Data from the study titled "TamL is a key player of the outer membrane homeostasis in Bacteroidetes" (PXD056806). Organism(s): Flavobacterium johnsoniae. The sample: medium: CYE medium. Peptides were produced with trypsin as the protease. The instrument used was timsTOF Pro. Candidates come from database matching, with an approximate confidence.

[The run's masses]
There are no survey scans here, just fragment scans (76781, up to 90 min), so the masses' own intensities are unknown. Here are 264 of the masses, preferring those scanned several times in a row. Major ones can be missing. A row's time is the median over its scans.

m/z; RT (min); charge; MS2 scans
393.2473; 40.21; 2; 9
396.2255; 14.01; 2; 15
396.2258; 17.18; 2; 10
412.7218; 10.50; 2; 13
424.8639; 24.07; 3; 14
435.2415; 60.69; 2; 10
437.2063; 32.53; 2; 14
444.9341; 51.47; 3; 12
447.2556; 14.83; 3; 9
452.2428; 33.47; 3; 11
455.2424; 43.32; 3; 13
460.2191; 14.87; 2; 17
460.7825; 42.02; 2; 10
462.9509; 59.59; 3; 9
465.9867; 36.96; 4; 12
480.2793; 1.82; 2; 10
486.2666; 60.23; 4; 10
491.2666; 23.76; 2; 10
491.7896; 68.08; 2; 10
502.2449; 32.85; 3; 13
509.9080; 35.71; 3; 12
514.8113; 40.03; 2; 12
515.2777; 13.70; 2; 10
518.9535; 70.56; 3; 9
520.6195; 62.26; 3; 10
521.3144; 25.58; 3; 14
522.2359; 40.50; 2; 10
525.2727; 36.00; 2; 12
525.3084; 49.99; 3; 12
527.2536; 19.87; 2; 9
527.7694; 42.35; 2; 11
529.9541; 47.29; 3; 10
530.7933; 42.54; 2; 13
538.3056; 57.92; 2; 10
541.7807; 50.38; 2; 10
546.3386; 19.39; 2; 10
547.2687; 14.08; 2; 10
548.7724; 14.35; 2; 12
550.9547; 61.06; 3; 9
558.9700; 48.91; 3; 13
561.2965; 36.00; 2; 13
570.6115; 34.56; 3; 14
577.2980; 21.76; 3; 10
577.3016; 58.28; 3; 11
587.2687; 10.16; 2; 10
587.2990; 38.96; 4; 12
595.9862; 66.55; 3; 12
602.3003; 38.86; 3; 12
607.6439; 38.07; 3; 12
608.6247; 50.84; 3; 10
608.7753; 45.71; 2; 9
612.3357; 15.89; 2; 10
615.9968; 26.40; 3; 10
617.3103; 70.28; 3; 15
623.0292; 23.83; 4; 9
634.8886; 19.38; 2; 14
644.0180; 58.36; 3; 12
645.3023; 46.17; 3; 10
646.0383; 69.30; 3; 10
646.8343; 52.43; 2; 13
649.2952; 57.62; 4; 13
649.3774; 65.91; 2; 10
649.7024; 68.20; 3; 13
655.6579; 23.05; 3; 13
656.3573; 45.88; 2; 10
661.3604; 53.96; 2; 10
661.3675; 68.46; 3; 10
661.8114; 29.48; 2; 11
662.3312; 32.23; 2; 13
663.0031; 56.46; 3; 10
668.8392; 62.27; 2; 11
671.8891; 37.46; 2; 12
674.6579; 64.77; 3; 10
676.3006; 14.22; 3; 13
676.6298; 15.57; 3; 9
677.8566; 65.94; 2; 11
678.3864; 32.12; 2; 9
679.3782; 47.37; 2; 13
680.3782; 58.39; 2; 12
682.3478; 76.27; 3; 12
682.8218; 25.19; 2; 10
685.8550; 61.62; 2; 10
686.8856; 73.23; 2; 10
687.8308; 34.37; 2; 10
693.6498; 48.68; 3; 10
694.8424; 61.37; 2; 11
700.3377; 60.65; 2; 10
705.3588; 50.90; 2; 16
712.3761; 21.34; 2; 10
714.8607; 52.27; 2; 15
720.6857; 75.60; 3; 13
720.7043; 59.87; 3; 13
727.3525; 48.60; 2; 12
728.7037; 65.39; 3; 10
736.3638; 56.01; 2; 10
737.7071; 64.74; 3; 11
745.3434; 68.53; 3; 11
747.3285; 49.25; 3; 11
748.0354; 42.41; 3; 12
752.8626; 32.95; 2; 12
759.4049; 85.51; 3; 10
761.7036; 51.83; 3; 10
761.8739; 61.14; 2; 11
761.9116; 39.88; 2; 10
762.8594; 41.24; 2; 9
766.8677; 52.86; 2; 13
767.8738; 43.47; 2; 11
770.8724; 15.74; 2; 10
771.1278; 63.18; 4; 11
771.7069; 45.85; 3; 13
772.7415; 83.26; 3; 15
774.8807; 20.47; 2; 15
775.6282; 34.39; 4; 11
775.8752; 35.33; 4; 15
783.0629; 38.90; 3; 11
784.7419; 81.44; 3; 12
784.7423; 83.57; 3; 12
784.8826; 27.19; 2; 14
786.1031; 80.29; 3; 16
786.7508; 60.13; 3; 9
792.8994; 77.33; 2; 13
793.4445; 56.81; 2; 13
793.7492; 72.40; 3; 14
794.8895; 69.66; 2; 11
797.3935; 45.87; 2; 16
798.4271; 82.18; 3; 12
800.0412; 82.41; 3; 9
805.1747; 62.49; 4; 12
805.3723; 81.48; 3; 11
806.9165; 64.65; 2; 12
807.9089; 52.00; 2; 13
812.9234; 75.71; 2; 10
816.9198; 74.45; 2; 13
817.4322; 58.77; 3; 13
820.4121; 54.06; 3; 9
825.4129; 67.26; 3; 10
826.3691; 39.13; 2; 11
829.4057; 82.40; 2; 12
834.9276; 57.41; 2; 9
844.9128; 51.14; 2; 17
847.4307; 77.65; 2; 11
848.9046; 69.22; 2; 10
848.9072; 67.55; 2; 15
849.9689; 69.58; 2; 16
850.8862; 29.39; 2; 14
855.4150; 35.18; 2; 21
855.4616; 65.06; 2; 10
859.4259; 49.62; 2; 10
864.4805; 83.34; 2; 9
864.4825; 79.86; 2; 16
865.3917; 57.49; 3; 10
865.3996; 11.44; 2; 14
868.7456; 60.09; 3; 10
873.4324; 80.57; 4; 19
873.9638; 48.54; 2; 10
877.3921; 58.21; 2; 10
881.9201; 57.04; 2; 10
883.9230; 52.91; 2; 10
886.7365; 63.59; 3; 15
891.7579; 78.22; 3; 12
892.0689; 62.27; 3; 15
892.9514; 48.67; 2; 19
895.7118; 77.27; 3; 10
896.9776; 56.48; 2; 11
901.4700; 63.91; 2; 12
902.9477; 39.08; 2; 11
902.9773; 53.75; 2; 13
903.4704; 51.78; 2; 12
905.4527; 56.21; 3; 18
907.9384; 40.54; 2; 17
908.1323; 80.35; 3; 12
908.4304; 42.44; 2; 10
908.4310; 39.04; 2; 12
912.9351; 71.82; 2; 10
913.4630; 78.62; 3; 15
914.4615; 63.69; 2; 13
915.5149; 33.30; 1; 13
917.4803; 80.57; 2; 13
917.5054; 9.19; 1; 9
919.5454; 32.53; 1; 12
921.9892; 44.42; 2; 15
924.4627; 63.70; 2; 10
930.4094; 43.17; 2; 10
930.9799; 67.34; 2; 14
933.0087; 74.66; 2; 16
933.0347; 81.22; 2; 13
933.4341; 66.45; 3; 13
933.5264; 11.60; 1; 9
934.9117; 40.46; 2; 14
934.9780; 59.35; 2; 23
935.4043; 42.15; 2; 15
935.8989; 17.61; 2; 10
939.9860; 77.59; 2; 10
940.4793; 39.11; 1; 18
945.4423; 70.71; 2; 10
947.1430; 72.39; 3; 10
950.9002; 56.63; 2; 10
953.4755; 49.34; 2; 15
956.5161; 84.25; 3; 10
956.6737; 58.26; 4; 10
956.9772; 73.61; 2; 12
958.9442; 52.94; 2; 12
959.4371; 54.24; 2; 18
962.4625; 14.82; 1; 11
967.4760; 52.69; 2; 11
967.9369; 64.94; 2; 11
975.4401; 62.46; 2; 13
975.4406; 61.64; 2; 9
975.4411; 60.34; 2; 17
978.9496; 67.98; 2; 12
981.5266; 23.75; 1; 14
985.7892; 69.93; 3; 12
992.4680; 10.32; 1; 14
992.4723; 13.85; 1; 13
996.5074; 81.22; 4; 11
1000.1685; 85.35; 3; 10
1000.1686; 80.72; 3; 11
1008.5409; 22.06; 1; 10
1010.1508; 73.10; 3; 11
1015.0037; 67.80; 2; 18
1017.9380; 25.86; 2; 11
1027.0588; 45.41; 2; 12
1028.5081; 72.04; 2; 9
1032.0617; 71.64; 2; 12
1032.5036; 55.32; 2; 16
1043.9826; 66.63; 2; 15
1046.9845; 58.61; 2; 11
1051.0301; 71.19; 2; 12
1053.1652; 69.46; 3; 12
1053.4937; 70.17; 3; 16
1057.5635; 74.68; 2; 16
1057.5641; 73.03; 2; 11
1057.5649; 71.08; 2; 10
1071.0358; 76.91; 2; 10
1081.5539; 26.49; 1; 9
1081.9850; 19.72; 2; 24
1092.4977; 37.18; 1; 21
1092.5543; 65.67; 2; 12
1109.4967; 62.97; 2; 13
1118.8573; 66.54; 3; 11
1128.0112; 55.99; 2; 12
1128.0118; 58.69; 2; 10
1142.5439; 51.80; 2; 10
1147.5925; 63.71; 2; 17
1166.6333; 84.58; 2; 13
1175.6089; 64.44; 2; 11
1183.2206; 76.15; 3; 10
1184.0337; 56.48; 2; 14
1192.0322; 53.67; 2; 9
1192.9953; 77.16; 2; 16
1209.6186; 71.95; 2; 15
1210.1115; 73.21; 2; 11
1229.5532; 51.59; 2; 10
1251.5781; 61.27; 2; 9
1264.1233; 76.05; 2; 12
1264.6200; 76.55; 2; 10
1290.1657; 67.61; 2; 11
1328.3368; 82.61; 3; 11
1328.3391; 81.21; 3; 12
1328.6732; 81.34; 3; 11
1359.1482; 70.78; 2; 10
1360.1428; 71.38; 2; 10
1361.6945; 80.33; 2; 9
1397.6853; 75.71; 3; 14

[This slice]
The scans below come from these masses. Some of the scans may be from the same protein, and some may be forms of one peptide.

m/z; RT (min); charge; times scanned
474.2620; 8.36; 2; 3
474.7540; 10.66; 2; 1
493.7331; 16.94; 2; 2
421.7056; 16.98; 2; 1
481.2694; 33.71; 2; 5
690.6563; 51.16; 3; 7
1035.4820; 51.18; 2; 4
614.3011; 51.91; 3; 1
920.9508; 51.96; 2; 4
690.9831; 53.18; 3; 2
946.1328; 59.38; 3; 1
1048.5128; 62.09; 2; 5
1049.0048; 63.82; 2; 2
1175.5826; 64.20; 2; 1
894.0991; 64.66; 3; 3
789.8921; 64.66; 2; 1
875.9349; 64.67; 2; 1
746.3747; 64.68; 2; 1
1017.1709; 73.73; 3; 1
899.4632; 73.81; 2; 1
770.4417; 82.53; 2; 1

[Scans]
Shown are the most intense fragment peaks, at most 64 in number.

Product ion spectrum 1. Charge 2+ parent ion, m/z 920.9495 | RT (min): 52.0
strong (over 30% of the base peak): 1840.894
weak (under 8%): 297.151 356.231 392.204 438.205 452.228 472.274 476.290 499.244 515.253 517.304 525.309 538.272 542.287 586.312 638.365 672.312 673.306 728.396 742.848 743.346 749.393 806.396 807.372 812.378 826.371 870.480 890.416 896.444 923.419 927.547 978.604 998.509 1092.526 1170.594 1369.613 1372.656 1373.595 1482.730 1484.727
Ranked matches:
1) TEKLNYFTTAGYNYR, probability 0.99
Protein: TonB-dependent receptor (Fjoh_4785, A5FAJ0)
Fragment assignments: 452.228 = y(3)+, 472.274 = b(4)+, 499.244 = b(8)++, 586.312 = b(5)+, 672.312 = y(5)+, 743.346 = y(6)+, 749.393 = b(6)+, 826.371 = y(7)-H2O+, 896.444 = b(7)+, 1092.526 = y(9)+, 1369.613 = y(11)+, 1372.656 = b(12)-NH3+, 1482.730 = y(12)+, 1840.894 = parent+

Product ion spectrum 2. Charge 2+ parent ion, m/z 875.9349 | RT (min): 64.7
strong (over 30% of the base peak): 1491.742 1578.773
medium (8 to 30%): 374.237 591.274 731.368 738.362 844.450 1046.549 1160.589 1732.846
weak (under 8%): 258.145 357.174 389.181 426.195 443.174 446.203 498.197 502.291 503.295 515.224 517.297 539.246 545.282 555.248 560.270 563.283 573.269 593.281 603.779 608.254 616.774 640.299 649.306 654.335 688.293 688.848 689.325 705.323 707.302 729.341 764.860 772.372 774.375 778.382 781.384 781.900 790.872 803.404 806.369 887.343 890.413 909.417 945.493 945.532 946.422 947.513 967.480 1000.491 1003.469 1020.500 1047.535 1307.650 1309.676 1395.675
Ranked matches:
1) TASPSFNTTLNDQVQK, probability 0.99
Protein: TonB-dependent receptor (Fjoh_4785, A5FAJ0)
Fragment assignments: 258.145 = y(2)-NH3+, 357.174 = b(4)+, 374.237 = y(3)+, 426.195 = b(5)-H2O+, 446.203 = internal-PSFN, 502.291 = y(4)+, 563.283 = a(6)+, 573.269 = b(6)-H2O+, 591.274 = b(6)+, 654.335 = y(11)++, 688.293 = b(7)-NH3+, 688.848 = y(12)-H2O++, 689.325 = y(12)-NH3++, 705.323 = b(7)+, 731.368 = y(6)+, 781.384 = y(14)-NH3++, 806.369 = b(8)+, 844.450 = y(7)+, 945.493 = y(8)+, 1003.469 = b(10)-NH3+, 1020.500 = b(10)+, 1046.549 = y(9)+, 1160.589 = y(10)+, 1307.650 = y(11)+, 1491.742 = y(13)+, 1578.773 = y(14)+

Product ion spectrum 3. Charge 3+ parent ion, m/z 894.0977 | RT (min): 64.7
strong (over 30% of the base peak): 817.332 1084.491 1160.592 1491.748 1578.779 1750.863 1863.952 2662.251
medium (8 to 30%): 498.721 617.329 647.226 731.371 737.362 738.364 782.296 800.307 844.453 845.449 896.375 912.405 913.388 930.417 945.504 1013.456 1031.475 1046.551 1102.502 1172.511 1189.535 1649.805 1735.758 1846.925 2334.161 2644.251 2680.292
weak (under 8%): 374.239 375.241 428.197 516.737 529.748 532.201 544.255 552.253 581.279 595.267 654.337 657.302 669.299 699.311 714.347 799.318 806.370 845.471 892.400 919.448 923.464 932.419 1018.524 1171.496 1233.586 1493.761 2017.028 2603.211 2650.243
Compared with scan 2, the neutral mass is about 929.42 Da heavier. Recurring here: scan 2's y(6)+, y(7)+, y(8)+, y(9)+, y(10)+, y(11)++, y(13)+ and y(14)+.
Ranked matches:
1) NTDNSDGIITASPSFNTTLNDQVQK, probability 0.99
Protein: TonB-dependent receptor (Fjoh_4785, A5FAJ0)
Fragment assignments: 374.239 = y(3)+, 532.201 = b(5)+, 617.329 = y(5)+, 647.226 = b(6)+, 654.337 = y(11)++, 714.347 = y(6)-NH3+, 731.371 = y(6)+, 799.318 = b(8)-H2O+, 800.307 = b(8)-NH3+, 817.332 = b(8)+, 844.453 = y(7)+, 912.405 = b(9)-H2O+, 913.388 = b(9)-NH3+, 923.464 = y(17)-H2O++, 930.417 = b(9)+, 945.504 = y(8)+, 1013.456 = b(10)-H2O+, 1031.475 = b(10)+, 1046.551 = y(9)+, 1084.491 = b(11)-H2O+, 1102.502 = b(11)+, 1160.592 = y(10)+, 1172.511 = b(12)-NH3+, 1189.535 = b(12)+, 1491.748 = y(13)+, 1578.779 = y(14)+, 1649.805 = y(15)+, 1750.863 = y(16)+, 1846.925 = y(17)-NH3+, 1863.952 = y(17)+, 2017.028 = y(19)-NH3+

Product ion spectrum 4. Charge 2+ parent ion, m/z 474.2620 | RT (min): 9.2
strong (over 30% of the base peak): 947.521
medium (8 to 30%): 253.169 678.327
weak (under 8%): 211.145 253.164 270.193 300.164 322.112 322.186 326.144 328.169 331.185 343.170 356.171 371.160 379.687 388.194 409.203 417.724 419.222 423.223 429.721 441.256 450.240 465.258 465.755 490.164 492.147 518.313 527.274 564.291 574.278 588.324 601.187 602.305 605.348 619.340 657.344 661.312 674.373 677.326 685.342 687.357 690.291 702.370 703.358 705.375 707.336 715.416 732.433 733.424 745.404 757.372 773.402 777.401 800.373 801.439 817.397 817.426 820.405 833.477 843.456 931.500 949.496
Ranked matches:
1) IRNGFNAR, probability 0.99
Protein: TonB-dependent receptor (Fjoh_4785, A5FAJ0)
Fragment assignments: 253.164 = b(2)-NH3+, 270.193 = b(2)+, 343.170 = y(3)-NH3+, 409.203 = y(7)-NH3++, 417.724 = y(7)++, 441.256 = b(4)+, 465.258 = parent-H2O++, 465.755 = parent-NH3++, 564.291 = y(5)+, 588.324 = b(5)+, 661.312 = y(6)-NH3+, 674.373 = a(6)+, 678.327 = y(6)+, 685.342 = b(6)-NH3+, 702.370 = b(6)+, 773.402 = b(7)+, 817.397 = y(7)-NH3+, 947.521 = parent+

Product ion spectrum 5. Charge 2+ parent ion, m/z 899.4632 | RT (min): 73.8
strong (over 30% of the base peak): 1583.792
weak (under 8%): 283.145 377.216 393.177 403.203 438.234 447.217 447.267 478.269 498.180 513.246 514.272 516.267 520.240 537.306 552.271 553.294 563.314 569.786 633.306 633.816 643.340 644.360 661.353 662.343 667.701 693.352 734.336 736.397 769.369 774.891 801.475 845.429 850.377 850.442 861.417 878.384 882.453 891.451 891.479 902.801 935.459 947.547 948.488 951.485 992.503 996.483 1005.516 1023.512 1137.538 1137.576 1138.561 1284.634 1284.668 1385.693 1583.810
Ranked matches:
1) ITPTTFWTNAINYQK, probability 0.99
Protein: TonB-dependent receptor (Fjoh_4785, A5FAJ0)
Fragment assignments: 438.234 = y(3)+, 552.271 = y(4)+, 633.306 = internal-PTTFW, 633.816 = y(10)-H2O++, 643.340 = b(6)-H2O+, 661.353 = b(6)+, 693.352 = y(11)++, 736.397 = y(6)+, 850.442 = y(7)+, 948.488 = b(8)+, 951.485 = y(8)+, 1137.576 = y(9)+, 1284.634 = y(10)+, 1385.693 = y(11)+, 1583.792 = y(13)+

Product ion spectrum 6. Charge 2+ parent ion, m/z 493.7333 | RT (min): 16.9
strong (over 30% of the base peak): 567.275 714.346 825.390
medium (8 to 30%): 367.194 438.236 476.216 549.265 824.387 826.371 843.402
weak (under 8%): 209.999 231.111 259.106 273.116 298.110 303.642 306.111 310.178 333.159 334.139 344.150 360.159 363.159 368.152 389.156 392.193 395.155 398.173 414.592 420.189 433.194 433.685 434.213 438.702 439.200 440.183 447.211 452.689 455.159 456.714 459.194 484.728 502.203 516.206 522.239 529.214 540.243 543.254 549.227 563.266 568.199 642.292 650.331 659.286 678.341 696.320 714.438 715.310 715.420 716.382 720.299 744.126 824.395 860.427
Ranked matches:
1) GSQFEAGYK, probability 0.99
Protein: TonB-dependent receptor (Fjoh_4785, A5FAJ0)
Fragment assignments: 273.116 = b(3)+, 310.178 = y(2)+, 367.194 = y(3)+, 392.193 = a(4)+, 420.189 = b(4)+, 438.236 = y(4)+, 456.714 = y(8)-NH3++, 476.216 = internal-QFEA, 484.728 = parent-H2O++, 549.227 = b(5)+, 549.265 = y(5)-H2O+, 567.275 = y(5)+, 659.286 = b(7)-H2O+, 714.346 = y(6)+, 824.395 = y(7)-H2O+, 825.390 = y(7)-NH3+

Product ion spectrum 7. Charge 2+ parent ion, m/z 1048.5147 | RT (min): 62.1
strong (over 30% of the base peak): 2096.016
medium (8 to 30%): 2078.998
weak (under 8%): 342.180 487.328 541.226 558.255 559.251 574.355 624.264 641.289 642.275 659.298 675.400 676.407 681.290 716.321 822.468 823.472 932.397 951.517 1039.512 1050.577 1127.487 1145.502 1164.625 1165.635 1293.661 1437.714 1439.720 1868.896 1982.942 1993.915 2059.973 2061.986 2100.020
Ranked matches:
1) LNNTDTGSENVEFTSNLIK, probability 0.99
Protein: TonB-dependent receptor (Fjoh_4785, A5FAJ0)
Fragment assignments: 342.180 = b(3)+, 487.328 = y(4)+, 541.226 = b(5)-NH3+, 558.255 = b(5)+, 574.355 = y(5)+, 641.289 = b(6)-H2O+, 642.275 = b(6)-NH3+, 659.298 = b(6)+, 675.400 = y(6)+, 716.321 = b(7)+, 822.468 = y(7)+, 932.397 = b(9)+, 951.517 = y(8)+, 1039.512 = parent-H2O++, 1050.577 = y(9)+, 1127.487 = b(11)-H2O+, 1145.502 = b(11)+, 1164.625 = y(10)+, 1293.661 = y(11)+, 1437.714 = y(13)+, 1868.896 = y(17)+, 1982.942 = y(18)+, 2096.016 = parent+

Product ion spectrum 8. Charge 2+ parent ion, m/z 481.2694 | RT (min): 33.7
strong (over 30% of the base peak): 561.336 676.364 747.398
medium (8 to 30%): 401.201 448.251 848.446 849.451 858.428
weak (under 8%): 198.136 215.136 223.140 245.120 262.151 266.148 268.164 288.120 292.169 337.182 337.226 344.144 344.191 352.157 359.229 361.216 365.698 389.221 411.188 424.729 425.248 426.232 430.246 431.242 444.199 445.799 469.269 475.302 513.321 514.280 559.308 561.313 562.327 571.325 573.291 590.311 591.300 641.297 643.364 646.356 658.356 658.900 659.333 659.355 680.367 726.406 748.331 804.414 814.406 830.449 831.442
Ranked matches:
1) LTADLSVSR, probability 0.99
Protein: TonB-dependent receptor (Fjoh_4785, A5FAJ0)
Fragment assignments: 215.136 = b(2)+, 245.120 = y(2)-NH3+, 262.151 = y(2)+, 268.164 = b(3)-H2O+, 288.120 = internal-TAD, 344.191 = y(3)-NH3+, 361.216 = y(3)+, 401.201 = b(4)+, 424.729 = y(8)++, 430.246 = y(4)-H2O+, 448.251 = y(4)+, 514.280 = b(5)+, 561.336 = y(5)+, 658.356 = y(6)-H2O+, 659.333 = y(6)-NH3+, 676.364 = y(6)+, 747.398 = y(7)+, 830.449 = y(8)-H2O+, 848.446 = y(8)+

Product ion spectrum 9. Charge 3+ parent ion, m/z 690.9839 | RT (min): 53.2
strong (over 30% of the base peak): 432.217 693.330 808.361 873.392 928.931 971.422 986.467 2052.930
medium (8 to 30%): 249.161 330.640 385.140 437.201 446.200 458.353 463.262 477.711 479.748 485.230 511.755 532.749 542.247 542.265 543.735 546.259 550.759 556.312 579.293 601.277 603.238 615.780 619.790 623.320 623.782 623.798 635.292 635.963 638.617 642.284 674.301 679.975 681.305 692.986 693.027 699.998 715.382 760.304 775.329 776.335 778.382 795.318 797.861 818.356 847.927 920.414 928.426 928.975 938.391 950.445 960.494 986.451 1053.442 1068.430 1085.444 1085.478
Ranked matches:
1) NTGEDKDLINYN(deam)NFDAAR, probability 0.99
Protein: TonB-dependent receptor (Fjoh_4785, A5FAJ0)
Fragment assignments: 385.140 = b(4)-NH3+, 432.217 = y(4)+, 437.201 = b(8)++, 485.230 = b(9)-NH3++, 542.247 = b(10)-NH3++, 550.759 = b(10)++, 579.293 = y(5)+, 623.782 = b(11)-NH3++, 681.305 = b(12)-NH3++, 693.330 = y(6)+, 760.304 = b(7)+, 808.361 = y(7)+, 873.392 = b(8)+, 928.426 = y(16)++, 971.422 = y(8)+, 986.467 = b(9)+, 1068.430 = y(9)-NH3+, 1085.478 = y(9)+

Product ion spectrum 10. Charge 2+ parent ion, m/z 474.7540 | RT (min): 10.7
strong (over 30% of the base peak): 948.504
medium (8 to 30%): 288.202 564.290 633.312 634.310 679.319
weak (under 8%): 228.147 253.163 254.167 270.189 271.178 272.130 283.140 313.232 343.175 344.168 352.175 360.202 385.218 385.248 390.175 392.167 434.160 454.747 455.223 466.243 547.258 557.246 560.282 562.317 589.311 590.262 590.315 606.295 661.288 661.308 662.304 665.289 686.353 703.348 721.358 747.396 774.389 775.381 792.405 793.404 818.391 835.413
Compared with scan 4, this peptide measures about 0.98 Da heavier. Recurring here: scan 4's b(2)+ and y(5)+. Moved by the same mass: scan 4's b(5)+ to 589.311, b(6)+ to 703.348, b(7)+ to 774.389, y(6)+ to 679.319.
Ranked matches:
1) IRN(deam)GFNAR, probability 0.99
Protein: TonB-dependent receptor (Fjoh_4785, A5FAJ0)
Fragment assignments: 253.163 = b(2)-NH3+, 270.189 = b(2)+, 343.175 = y(3)-NH3+, 352.175 = b(6)++, 360.202 = y(3)+, 385.218 = b(3)+, 390.175 = internal-GFNA, 466.243 = parent-NH3++, 547.258 = y(5)-NH3+, 564.290 = y(5)+, 589.311 = b(5)+, 679.319 = y(6)+, 703.348 = b(6)+, 774.389 = b(7)+, 818.391 = y(7)-NH3+, 835.413 = y(7)+, 948.504 = parent+

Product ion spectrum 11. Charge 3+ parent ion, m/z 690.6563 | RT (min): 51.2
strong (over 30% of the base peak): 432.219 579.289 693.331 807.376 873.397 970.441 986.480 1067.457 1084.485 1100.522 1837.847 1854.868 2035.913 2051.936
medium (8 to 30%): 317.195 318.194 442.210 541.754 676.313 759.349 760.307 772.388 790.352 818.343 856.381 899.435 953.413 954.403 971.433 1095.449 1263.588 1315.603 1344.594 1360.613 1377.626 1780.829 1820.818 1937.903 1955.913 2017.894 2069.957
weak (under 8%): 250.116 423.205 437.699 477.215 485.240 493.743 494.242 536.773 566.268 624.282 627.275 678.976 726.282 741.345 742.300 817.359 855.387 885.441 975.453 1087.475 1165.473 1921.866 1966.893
Compared with scan 9, this peptide measures about 0.98 Da lighter. The peaks in common include that scan's b(7)+, b(8)+, b(9)+, y(4)+, y(5)+ and y(6)+. Shifted by that mass: that scan's y(7)+ to 807.376, y(8)+ to 970.441, y(9)+ to 1084.485.
Ranked matches:
1) NTGEDKDLINYNNFDAAR, probability 0.99
Protein: TonB-dependent receptor (Fjoh_4785, A5FAJ0)
Fragment assignments: 317.195 = y(3)+, 432.219 = y(4)+, 477.215 = y(8)-NH3++, 493.743 = b(9)++, 494.242 = b(9)++ iso1, 541.754 = b(10)-H2O++, 579.289 = y(5)+, 627.275 = b(6)-H2O+, 676.313 = y(6)-NH3+, 693.331 = y(6)+, 742.300 = b(7)-H2O+, 760.307 = b(7)+, 790.352 = y(7)-NH3+, 807.376 = y(7)+, 855.387 = b(8)-H2O+, 873.397 = b(8)+, 899.435 = y(15)++, 953.413 = y(8)-NH3+, 970.441 = y(8)+, 986.480 = b(9)+, 1067.457 = y(9)-NH3+, 1084.485 = y(9)+, 1100.522 = b(10)+, 1263.588 = b(11)+, 1360.613 = b(12)-NH3+, 1377.626 = b(12)+, 1780.829 = y(15)-NH3+, 1837.847 = y(16)-NH3+, 1854.868 = y(16)+, 1937.903 = y(17)-H2O+, 1955.913 = y(17)+, 2069.957 = parent+

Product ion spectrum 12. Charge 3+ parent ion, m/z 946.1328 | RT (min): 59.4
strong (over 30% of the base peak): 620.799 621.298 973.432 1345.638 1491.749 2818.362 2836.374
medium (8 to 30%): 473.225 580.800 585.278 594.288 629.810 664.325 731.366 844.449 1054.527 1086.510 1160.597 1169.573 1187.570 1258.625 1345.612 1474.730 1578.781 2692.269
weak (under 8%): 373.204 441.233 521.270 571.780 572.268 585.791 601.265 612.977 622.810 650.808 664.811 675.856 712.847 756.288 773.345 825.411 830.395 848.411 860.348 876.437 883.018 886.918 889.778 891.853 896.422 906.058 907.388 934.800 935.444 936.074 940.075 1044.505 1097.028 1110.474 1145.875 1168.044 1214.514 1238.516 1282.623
Relative to scan 3, this peptide measures about 156.11 Da heavier. Shared peaks include scan 3's y(6)+, y(7)+, y(10)+, y(13)+ and y(14)+. Moved by the same mass: scan 3's b(8)+ to 973.432 (b(9)+ here), b(9)+ to 1086.510 (b(10)+ here), b(10)+ to 1187.570 (b(11)+ here), b(11)+ to 1258.625 (b(12)+ here), b(12)+ to 1345.638 (b(13)+ here).
Ranked matches:
1) RNTDNSDGIITASPSFNTTLNDQVQK, probability 0.90
Protein: TonB-dependent receptor (Fjoh_4785, A5FAJ0)
Fragment assignments: 580.800 = y(10)++, 585.278 = b(11)-H2O++, 594.288 = b(11)++, 601.265 = b(5)+, 620.799 = b(12)-H2O++, 621.298 = b(12)-NH3++, 629.810 = b(12)++, 664.325 = b(13)-H2O++, 664.811 = b(13)-NH3++, 712.847 = b(14)-H2O++, 731.366 = y(6)+, 825.411 = y(15)++, 830.395 = b(16)-NH3++, 844.449 = y(7)+, 860.348 = b(8)+, 886.918 = b(17)-H2O++, 973.432 = b(9)+, 1044.505 = b(20)-H2O++, 1086.510 = b(10)+, 1160.597 = y(10)+, 1168.044 = b(22)++, 1169.573 = b(11)-H2O+, 1187.570 = b(11)+, 1258.625 = b(12)+, 1345.638 = b(13)+, 1474.730 = y(13)-NH3+, 1491.749 = y(13)+, 1578.781 = y(14)+, 2836.374 = parent+

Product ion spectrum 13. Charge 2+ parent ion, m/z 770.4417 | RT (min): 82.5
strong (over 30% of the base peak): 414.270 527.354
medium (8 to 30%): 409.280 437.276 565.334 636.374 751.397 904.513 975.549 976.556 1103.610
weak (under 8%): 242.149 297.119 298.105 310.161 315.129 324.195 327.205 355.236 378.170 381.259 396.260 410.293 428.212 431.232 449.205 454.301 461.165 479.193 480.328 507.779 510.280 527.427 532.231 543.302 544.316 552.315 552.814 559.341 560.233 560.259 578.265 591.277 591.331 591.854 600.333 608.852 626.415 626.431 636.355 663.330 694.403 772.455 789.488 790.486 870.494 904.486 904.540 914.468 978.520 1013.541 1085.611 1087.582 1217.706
Ranked matches:
1) (pyro)-QVLLQADYVLPLGK, probability 0.99
Protein: TonB-dependent receptor (Fjoh_4785, A5FAJ0)
Fragment assignments: 242.149 = internal-LQ, 315.129 = internal-QAD, 324.195 = b(3)+, 355.236 = internal-LLQ, 396.260 = y(4)-H2O+, 409.280 = a(4)+, 414.270 = y(4)+, 428.212 = internal-LQAD, 437.276 = b(4)+, 449.205 = internal-ADYV, 454.301 = internal-VLLQ, 527.354 = y(5)+, 543.302 = y(10)-H2O++, 552.315 = y(10)++, 565.334 = b(5)+, 600.333 = y(11)-NH3++, 608.852 = y(11)++, 626.431 = y(6)+, 636.374 = b(6)+, 751.397 = b(7)+, 772.455 = y(7)-NH3+, 789.488 = y(7)+, 904.513 = y(8)+, 914.468 = b(8)+, 975.549 = y(9)+, 1013.541 = b(9)+, 1085.611 = y(10)-H2O+, 1103.610 = y(10)+

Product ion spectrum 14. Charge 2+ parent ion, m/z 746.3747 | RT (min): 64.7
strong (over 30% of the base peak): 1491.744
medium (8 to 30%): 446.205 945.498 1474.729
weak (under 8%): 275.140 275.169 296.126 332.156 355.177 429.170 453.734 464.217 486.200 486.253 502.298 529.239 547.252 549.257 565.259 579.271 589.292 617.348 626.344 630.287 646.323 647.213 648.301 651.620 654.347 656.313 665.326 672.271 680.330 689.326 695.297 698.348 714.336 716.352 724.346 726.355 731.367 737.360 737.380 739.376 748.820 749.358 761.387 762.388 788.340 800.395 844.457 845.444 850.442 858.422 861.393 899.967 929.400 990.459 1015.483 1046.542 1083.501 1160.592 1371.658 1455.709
Against scan 2, this peptide measures about 259.12 Da lighter. The peaks in common include that scan's y(4)+, y(6)+, y(7)+, y(8)+, y(9)+ and y(10)+. Shifted by that mass: that scan's b(6)+ to 332.156 (b(3)+ here), b(7)+ to 446.205 (b(4)+ here), b(8)+ to 547.252 (b(5)+ here), b(10)+ to 761.387 (b(7)+ here).
Ranked matches:
1) PSFNTTLNDQVQK, probability 0.99
Protein: TonB-dependent receptor (Fjoh_4785, A5FAJ0)
Fragment assignments: 275.169 = y(2)+, 332.156 = b(3)+, 429.170 = b(4)-NH3+, 446.205 = b(4)+, 464.217 = internal-FNTT, 502.298 = y(4)+, 529.239 = b(5)-H2O+, 547.252 = b(5)+, 630.287 = b(6)-H2O+, 648.301 = b(6)+, 689.326 = y(12)-NH3++, 714.336 = y(6)-NH3+, 731.367 = y(6)+, 737.380 = parent-H2O++, 761.387 = b(7)+, 844.457 = y(7)+, 945.498 = y(8)+, 990.459 = b(9)+, 1046.542 = y(9)+, 1160.592 = y(10)+, 1491.744 = parent+

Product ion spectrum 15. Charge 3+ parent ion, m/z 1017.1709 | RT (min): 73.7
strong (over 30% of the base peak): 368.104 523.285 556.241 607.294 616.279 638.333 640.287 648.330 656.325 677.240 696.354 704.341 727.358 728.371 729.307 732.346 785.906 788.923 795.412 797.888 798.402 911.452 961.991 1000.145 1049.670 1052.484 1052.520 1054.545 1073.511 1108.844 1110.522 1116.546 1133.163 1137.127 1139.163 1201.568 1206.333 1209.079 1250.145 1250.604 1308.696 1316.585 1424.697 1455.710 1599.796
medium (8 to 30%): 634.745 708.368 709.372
Ranked matches:
1) GKNQGFN(deam)GTFIASTGLPETYGLSANVNYK, probability 0.30
2) GKN(deam)QGFNGTFIASTGLPETYGLSANVNYK, probability 0.15
3) GKNQ(deam)GFNGTFIASTGLPETYGLSANVNYK, probability 0.10
Too few site-determining ions to place the modification firmly.
Protein: TonB-dependent receptor (Fjoh_4785, A5FAJ0), if the peptide is right
Fragment assignments, assuming the first: 523.285 = y(4)+, 704.341 = b(14)-NH3++, 708.368 = y(6)+, 728.371 = y(13)++, 732.346 = b(15)-H2O++, 795.412 = y(7)+, 797.888 = b(16)++, 1052.484 = b(10)+, 1424.697 = b(14)+, 1455.710 = y(13)+

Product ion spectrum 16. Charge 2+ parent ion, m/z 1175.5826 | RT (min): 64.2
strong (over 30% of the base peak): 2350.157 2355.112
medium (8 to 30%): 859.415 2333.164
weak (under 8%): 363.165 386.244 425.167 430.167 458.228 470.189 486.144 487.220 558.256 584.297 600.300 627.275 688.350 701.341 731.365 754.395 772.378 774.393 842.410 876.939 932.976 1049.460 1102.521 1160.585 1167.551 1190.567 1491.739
Against scan 3, this peptide measures about 330.12 Da lighter. Shared peaks include scan 3's y(6)+, y(10)+ and y(13)+. Shifted by that mass: scan 3's b(8)+ to 487.220 (b(5)+ here), b(9)+ to 600.300 (b(6)+ here), b(10)+ to 701.341 (b(7)+ here), b(11)+ to 772.378 (b(8)+ here), b(12)+ to 859.415 (b(9)+ here).
Ranked matches:
1) NSDGIITASPSFNTTLNDQVQK, probability 0.90
Protein: TonB-dependent receptor (Fjoh_4785, A5FAJ0)
Fragment assignments: 363.165 = internal-FNT, 470.189 = b(5)-NH3+, 487.220 = b(5)+, 600.300 = b(6)+, 701.341 = b(7)+, 731.365 = y(6)+, 772.378 = b(8)+, 859.415 = b(9)+, 1160.585 = y(10)+, 1190.567 = b(12)+, 1491.739 = y(13)+, 2350.157 = parent+

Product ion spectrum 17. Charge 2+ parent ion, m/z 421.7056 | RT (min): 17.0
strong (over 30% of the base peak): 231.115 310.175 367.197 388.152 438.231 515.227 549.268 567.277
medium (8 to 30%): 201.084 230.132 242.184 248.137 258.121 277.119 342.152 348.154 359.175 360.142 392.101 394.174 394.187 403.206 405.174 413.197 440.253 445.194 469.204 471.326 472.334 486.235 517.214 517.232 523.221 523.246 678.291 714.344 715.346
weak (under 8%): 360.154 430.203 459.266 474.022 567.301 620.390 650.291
Against scan 6, the neutral mass is about 144.06 Da lighter. The peaks in common include that scan's y(2)+, y(3)+, y(4)+, y(5)+ and y(6)+. Moved by the same mass: scan 6's b(5)+ to 405.174 (b(3)+ here).
Ranked matches:
1) QFEAGYK, probability 0.99
Protein: TonB-dependent receptor (Fjoh_4785, A5FAJ0)
Fragment assignments: 201.084 = internal-EA, 248.137 = a(2)+, 258.121 = b(2)-H2O+, 277.119 = internal-FE, 310.175 = y(2)+, 348.154 = internal-FEA, 367.197 = y(3)+, 388.152 = b(3)-NH3+, 405.174 = b(3)+, 438.231 = y(4)+, 515.227 = b(5)-H2O+, 549.268 = y(5)-H2O+, 567.277 = y(5)+, 678.291 = b(6)-H2O+, 714.344 = y(6)+

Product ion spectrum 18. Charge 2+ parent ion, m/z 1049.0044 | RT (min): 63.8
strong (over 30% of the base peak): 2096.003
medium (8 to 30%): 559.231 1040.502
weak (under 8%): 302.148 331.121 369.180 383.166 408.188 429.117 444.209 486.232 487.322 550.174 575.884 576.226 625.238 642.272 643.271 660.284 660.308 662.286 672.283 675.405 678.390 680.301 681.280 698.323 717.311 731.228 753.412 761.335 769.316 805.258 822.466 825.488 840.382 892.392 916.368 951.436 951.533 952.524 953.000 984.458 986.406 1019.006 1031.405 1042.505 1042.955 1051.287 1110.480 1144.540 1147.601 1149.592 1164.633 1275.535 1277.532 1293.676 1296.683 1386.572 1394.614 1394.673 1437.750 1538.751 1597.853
Relative to scan 7, the neutral mass is about 0.98 Da heavier. Recurring here: scan 7's y(4)+, y(6)+, y(7)+, y(8)+, y(10)+ and y(11)+. Moved by the same mass: scan 7's b(5)+ to 559.231, b(6)+ to 660.284, b(7)+ to 717.311.
Ranked matches:
1) LN(deam)NTDTGSENVEFTSNLIK, probability 0.50
2) LNN(deam)TDTGSENVEFTSNLIK, probability 0.45
Too few site-determining ions to place the modification firmly.
Protein: TonB-dependent receptor (Fjoh_4785, A5FAJ0)
Fragment assignments, assuming the first: 444.209 = b(4)+, 487.322 = y(4)+, 559.231 = b(5)+, 642.272 = b(6)-H2O+, 660.284 = b(6)+, 675.405 = y(6)+, 717.311 = b(7)+, 822.466 = y(7)+, 916.368 = b(9)-NH3+, 951.533 = y(8)+, 1040.502 = parent-NH3++, 1147.601 = y(10)-NH3+, 1164.633 = y(10)+, 1275.535 = b(12)+, 1293.676 = y(11)+, 1437.750 = y(13)+, 1538.751 = y(14)+

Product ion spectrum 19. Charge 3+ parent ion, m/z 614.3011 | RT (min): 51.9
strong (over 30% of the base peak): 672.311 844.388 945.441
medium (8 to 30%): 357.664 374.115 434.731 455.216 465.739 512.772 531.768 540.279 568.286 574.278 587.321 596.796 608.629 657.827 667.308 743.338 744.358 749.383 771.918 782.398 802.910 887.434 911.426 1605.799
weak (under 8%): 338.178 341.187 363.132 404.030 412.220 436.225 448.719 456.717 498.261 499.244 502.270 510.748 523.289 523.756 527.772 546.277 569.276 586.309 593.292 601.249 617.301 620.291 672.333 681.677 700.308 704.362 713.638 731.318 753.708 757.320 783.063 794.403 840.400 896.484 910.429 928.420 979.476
The same neutral mass as scan 1, at another charge and at about the same time. The peaks in common include that scan's b(5)+, b(6)+, b(8)++, y(5)+ and y(6)+.
Ranked matches:
1) TEKLNYFTTAGYNYR, probability 0.99
Protein: TonB-dependent receptor (Fjoh_4785, A5FAJ0)
Fragment assignments: 338.178 = y(2)+, 341.187 = b(3)-H2O+, 448.719 = b(7)++, 499.244 = b(8)++, 569.276 = b(5)-NH3+, 586.309 = b(5)+, 608.629 = parent-NH3+++, 672.311 = y(5)+, 743.338 = y(6)+, 749.383 = b(6)+, 844.388 = y(7)+, 928.420 = y(8)-NH3+, 945.441 = y(8)+, 979.476 = b(8)-H2O+

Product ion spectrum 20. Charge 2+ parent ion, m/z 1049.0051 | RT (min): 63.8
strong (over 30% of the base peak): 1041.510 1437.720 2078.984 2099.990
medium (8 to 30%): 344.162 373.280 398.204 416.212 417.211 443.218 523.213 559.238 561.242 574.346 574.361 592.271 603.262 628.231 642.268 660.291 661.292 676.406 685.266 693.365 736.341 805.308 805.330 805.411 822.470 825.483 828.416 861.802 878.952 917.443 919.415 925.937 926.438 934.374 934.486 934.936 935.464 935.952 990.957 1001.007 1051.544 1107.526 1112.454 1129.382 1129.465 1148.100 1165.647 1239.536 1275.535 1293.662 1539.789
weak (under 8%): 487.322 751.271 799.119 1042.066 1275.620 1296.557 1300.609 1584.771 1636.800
Ranked matches:
1) LN(deam)NTDTGSENVEFTSNLIK, probability 0.50
2) LNN(deam)TDTGSENVEFTSNLIK, probability 0.35
Too few site-determining ions to place the modification firmly.
Protein: TonB-dependent receptor (Fjoh_4785, A5FAJ0)
Fragment assignments, assuming the first: 373.280 = y(3)+, 416.212 = internal-TSNL, 487.322 = y(4)+, 559.238 = b(5)+, 574.361 = y(5)+, 642.268 = b(6)-H2O+, 660.291 = b(6)+, 822.470 = y(7)+, 925.937 = y(17)-H2O++, 926.438 = y(17)-NH3++, 934.486 = y(8)-NH3+, 934.936 = y(17)++, 1129.465 = b(11)-NH3+, 1275.535 = b(12)+, 1293.662 = y(11)+, 1437.720 = y(13)+, 1636.800 = y(15)-NH3+

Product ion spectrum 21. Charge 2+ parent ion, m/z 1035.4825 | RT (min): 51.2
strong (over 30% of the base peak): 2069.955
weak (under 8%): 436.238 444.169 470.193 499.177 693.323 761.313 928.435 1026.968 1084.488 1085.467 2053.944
Ranked matches:
1) NTGEDKDLINYNNFDAAR, probability 0.60
Protein: TonB-dependent receptor (Fjoh_4785, A5FAJ0), if the peptide is right
Fragment assignments: 499.177 = b(5)-H2O+, 693.323 = y(6)+, 1026.968 = parent-NH3++, 1084.488 = y(9)+, 2069.955 = parent+

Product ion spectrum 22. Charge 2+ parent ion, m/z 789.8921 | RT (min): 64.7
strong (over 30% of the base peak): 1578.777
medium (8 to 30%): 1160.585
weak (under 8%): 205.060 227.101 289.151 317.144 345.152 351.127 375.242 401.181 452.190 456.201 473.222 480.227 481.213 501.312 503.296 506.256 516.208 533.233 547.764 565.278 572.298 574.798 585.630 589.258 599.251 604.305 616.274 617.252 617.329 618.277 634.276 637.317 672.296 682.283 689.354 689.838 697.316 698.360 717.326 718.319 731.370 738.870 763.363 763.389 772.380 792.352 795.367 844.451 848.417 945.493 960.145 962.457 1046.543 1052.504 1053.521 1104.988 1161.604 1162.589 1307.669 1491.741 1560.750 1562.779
Relative to scan 14, the neutral mass is about 87.03 Da heavier. Shared peaks include that scan's y(6)+, y(7)+, y(8)+, y(9)+ and y(10)+. Shifted by that mass: scan 14's b(4)+ to 533.233 (b(5)+ here), b(5)+ to 634.276 (b(6)+ here), b(7)+ to 848.417 (b(8)+ here).
Ranked matches:
1) SPSFNTTLNDQVQK, probability 0.99
Protein: TonB-dependent receptor (Fjoh_4785, A5FAJ0)
Fragment assignments: 317.144 = internal-NTT, 401.181 = b(4)-H2O+, 516.208 = b(5)-NH3+, 533.233 = b(5)+, 616.274 = b(6)-H2O+, 617.252 = b(6)-NH3+, 617.329 = y(5)+, 634.276 = b(6)+, 717.326 = b(7)-H2O+, 731.370 = y(6)+, 844.451 = y(7)+, 848.417 = b(8)+, 945.493 = y(8)+, 962.457 = b(9)+, 1046.543 = y(9)+, 1160.585 = y(10)+, 1307.669 = y(11)+, 1491.741 = y(13)+, 1578.777 = parent+

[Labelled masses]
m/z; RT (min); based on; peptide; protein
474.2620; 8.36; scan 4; IRNGFNAR; TonB-dependent receptor (A5FAJ0)
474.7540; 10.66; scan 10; IRN(deam)GFNAR; TonB-dependent receptor (A5FAJ0)
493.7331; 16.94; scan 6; GSQFEAGYK; TonB-dependent receptor (A5FAJ0)
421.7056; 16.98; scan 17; QFEAGYK; TonB-dependent receptor (A5FAJ0)
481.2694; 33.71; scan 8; LTADLSVSR; TonB-dependent receptor (A5FAJ0)
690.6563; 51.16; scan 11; NTGEDKDLINYNNFDAAR; TonB-dependent receptor (A5FAJ0)
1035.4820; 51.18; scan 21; NTGEDKDLINYNNFDAAR (uncertain); TonB-dependent receptor (A5FAJ0), if the peptide is right
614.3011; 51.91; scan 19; TEKLNYFTTAGYNYR; TonB-dependent receptor (A5FAJ0)
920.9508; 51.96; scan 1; TEKLNYFTTAGYNYR; TonB-dependent receptor (A5FAJ0)
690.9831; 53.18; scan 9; NTGEDKDLINYN(deam)NFDAAR; TonB-dependent receptor (A5FAJ0)
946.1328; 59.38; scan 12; RNTDNSDGIITASPSFNTTLNDQVQK; TonB-dependent receptor (A5FAJ0)
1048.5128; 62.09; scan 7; LNNTDTGSENVEFTSNLIK; TonB-dependent receptor (A5FAJ0)
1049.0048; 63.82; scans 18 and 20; LN(deam)NTDTGSENVEFTSNLIK (site uncertain); TonB-dependent receptor (A5FAJ0)
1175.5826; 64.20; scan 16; NSDGIITASPSFNTTLNDQVQK; TonB-dependent receptor (A5FAJ0)
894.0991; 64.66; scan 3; NTDNSDGIITASPSFNTTLNDQVQK; TonB-dependent receptor (A5FAJ0)
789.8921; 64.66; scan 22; SPSFNTTLNDQVQK; TonB-dependent receptor (A5FAJ0)
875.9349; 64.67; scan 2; TASPSFNTTLNDQVQK; TonB-dependent receptor (A5FAJ0)
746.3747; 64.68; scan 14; PSFNTTLNDQVQK; TonB-dependent receptor (A5FAJ0)
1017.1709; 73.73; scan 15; GKNQGFN(deam)GTFIASTGLPETYGLSANVNYK (only a guess); TonB-dependent receptor (A5FAJ0), if the peptide is right
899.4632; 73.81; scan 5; ITPTTFWTNAINYQK; TonB-dependent receptor (A5FAJ0)
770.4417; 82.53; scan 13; (pyro)-QVLLQADYVLPLGK; TonB-dependent receptor (A5FAJ0)

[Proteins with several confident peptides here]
- Scans 1, 2, 3, 4, 5, 6, 7, 8, 9, 10, 11, 12, 13, 14, 16, 17, 18, 19, 20 and 22: 15 peptides of TonB-dependent receptor (Fjoh_4785, A5FAJ0). These scans cover residues 263-277, 309-316, 323-355, 364-382 and 391-447 of its 822 residues. Scans 15 and 21 may belong here too.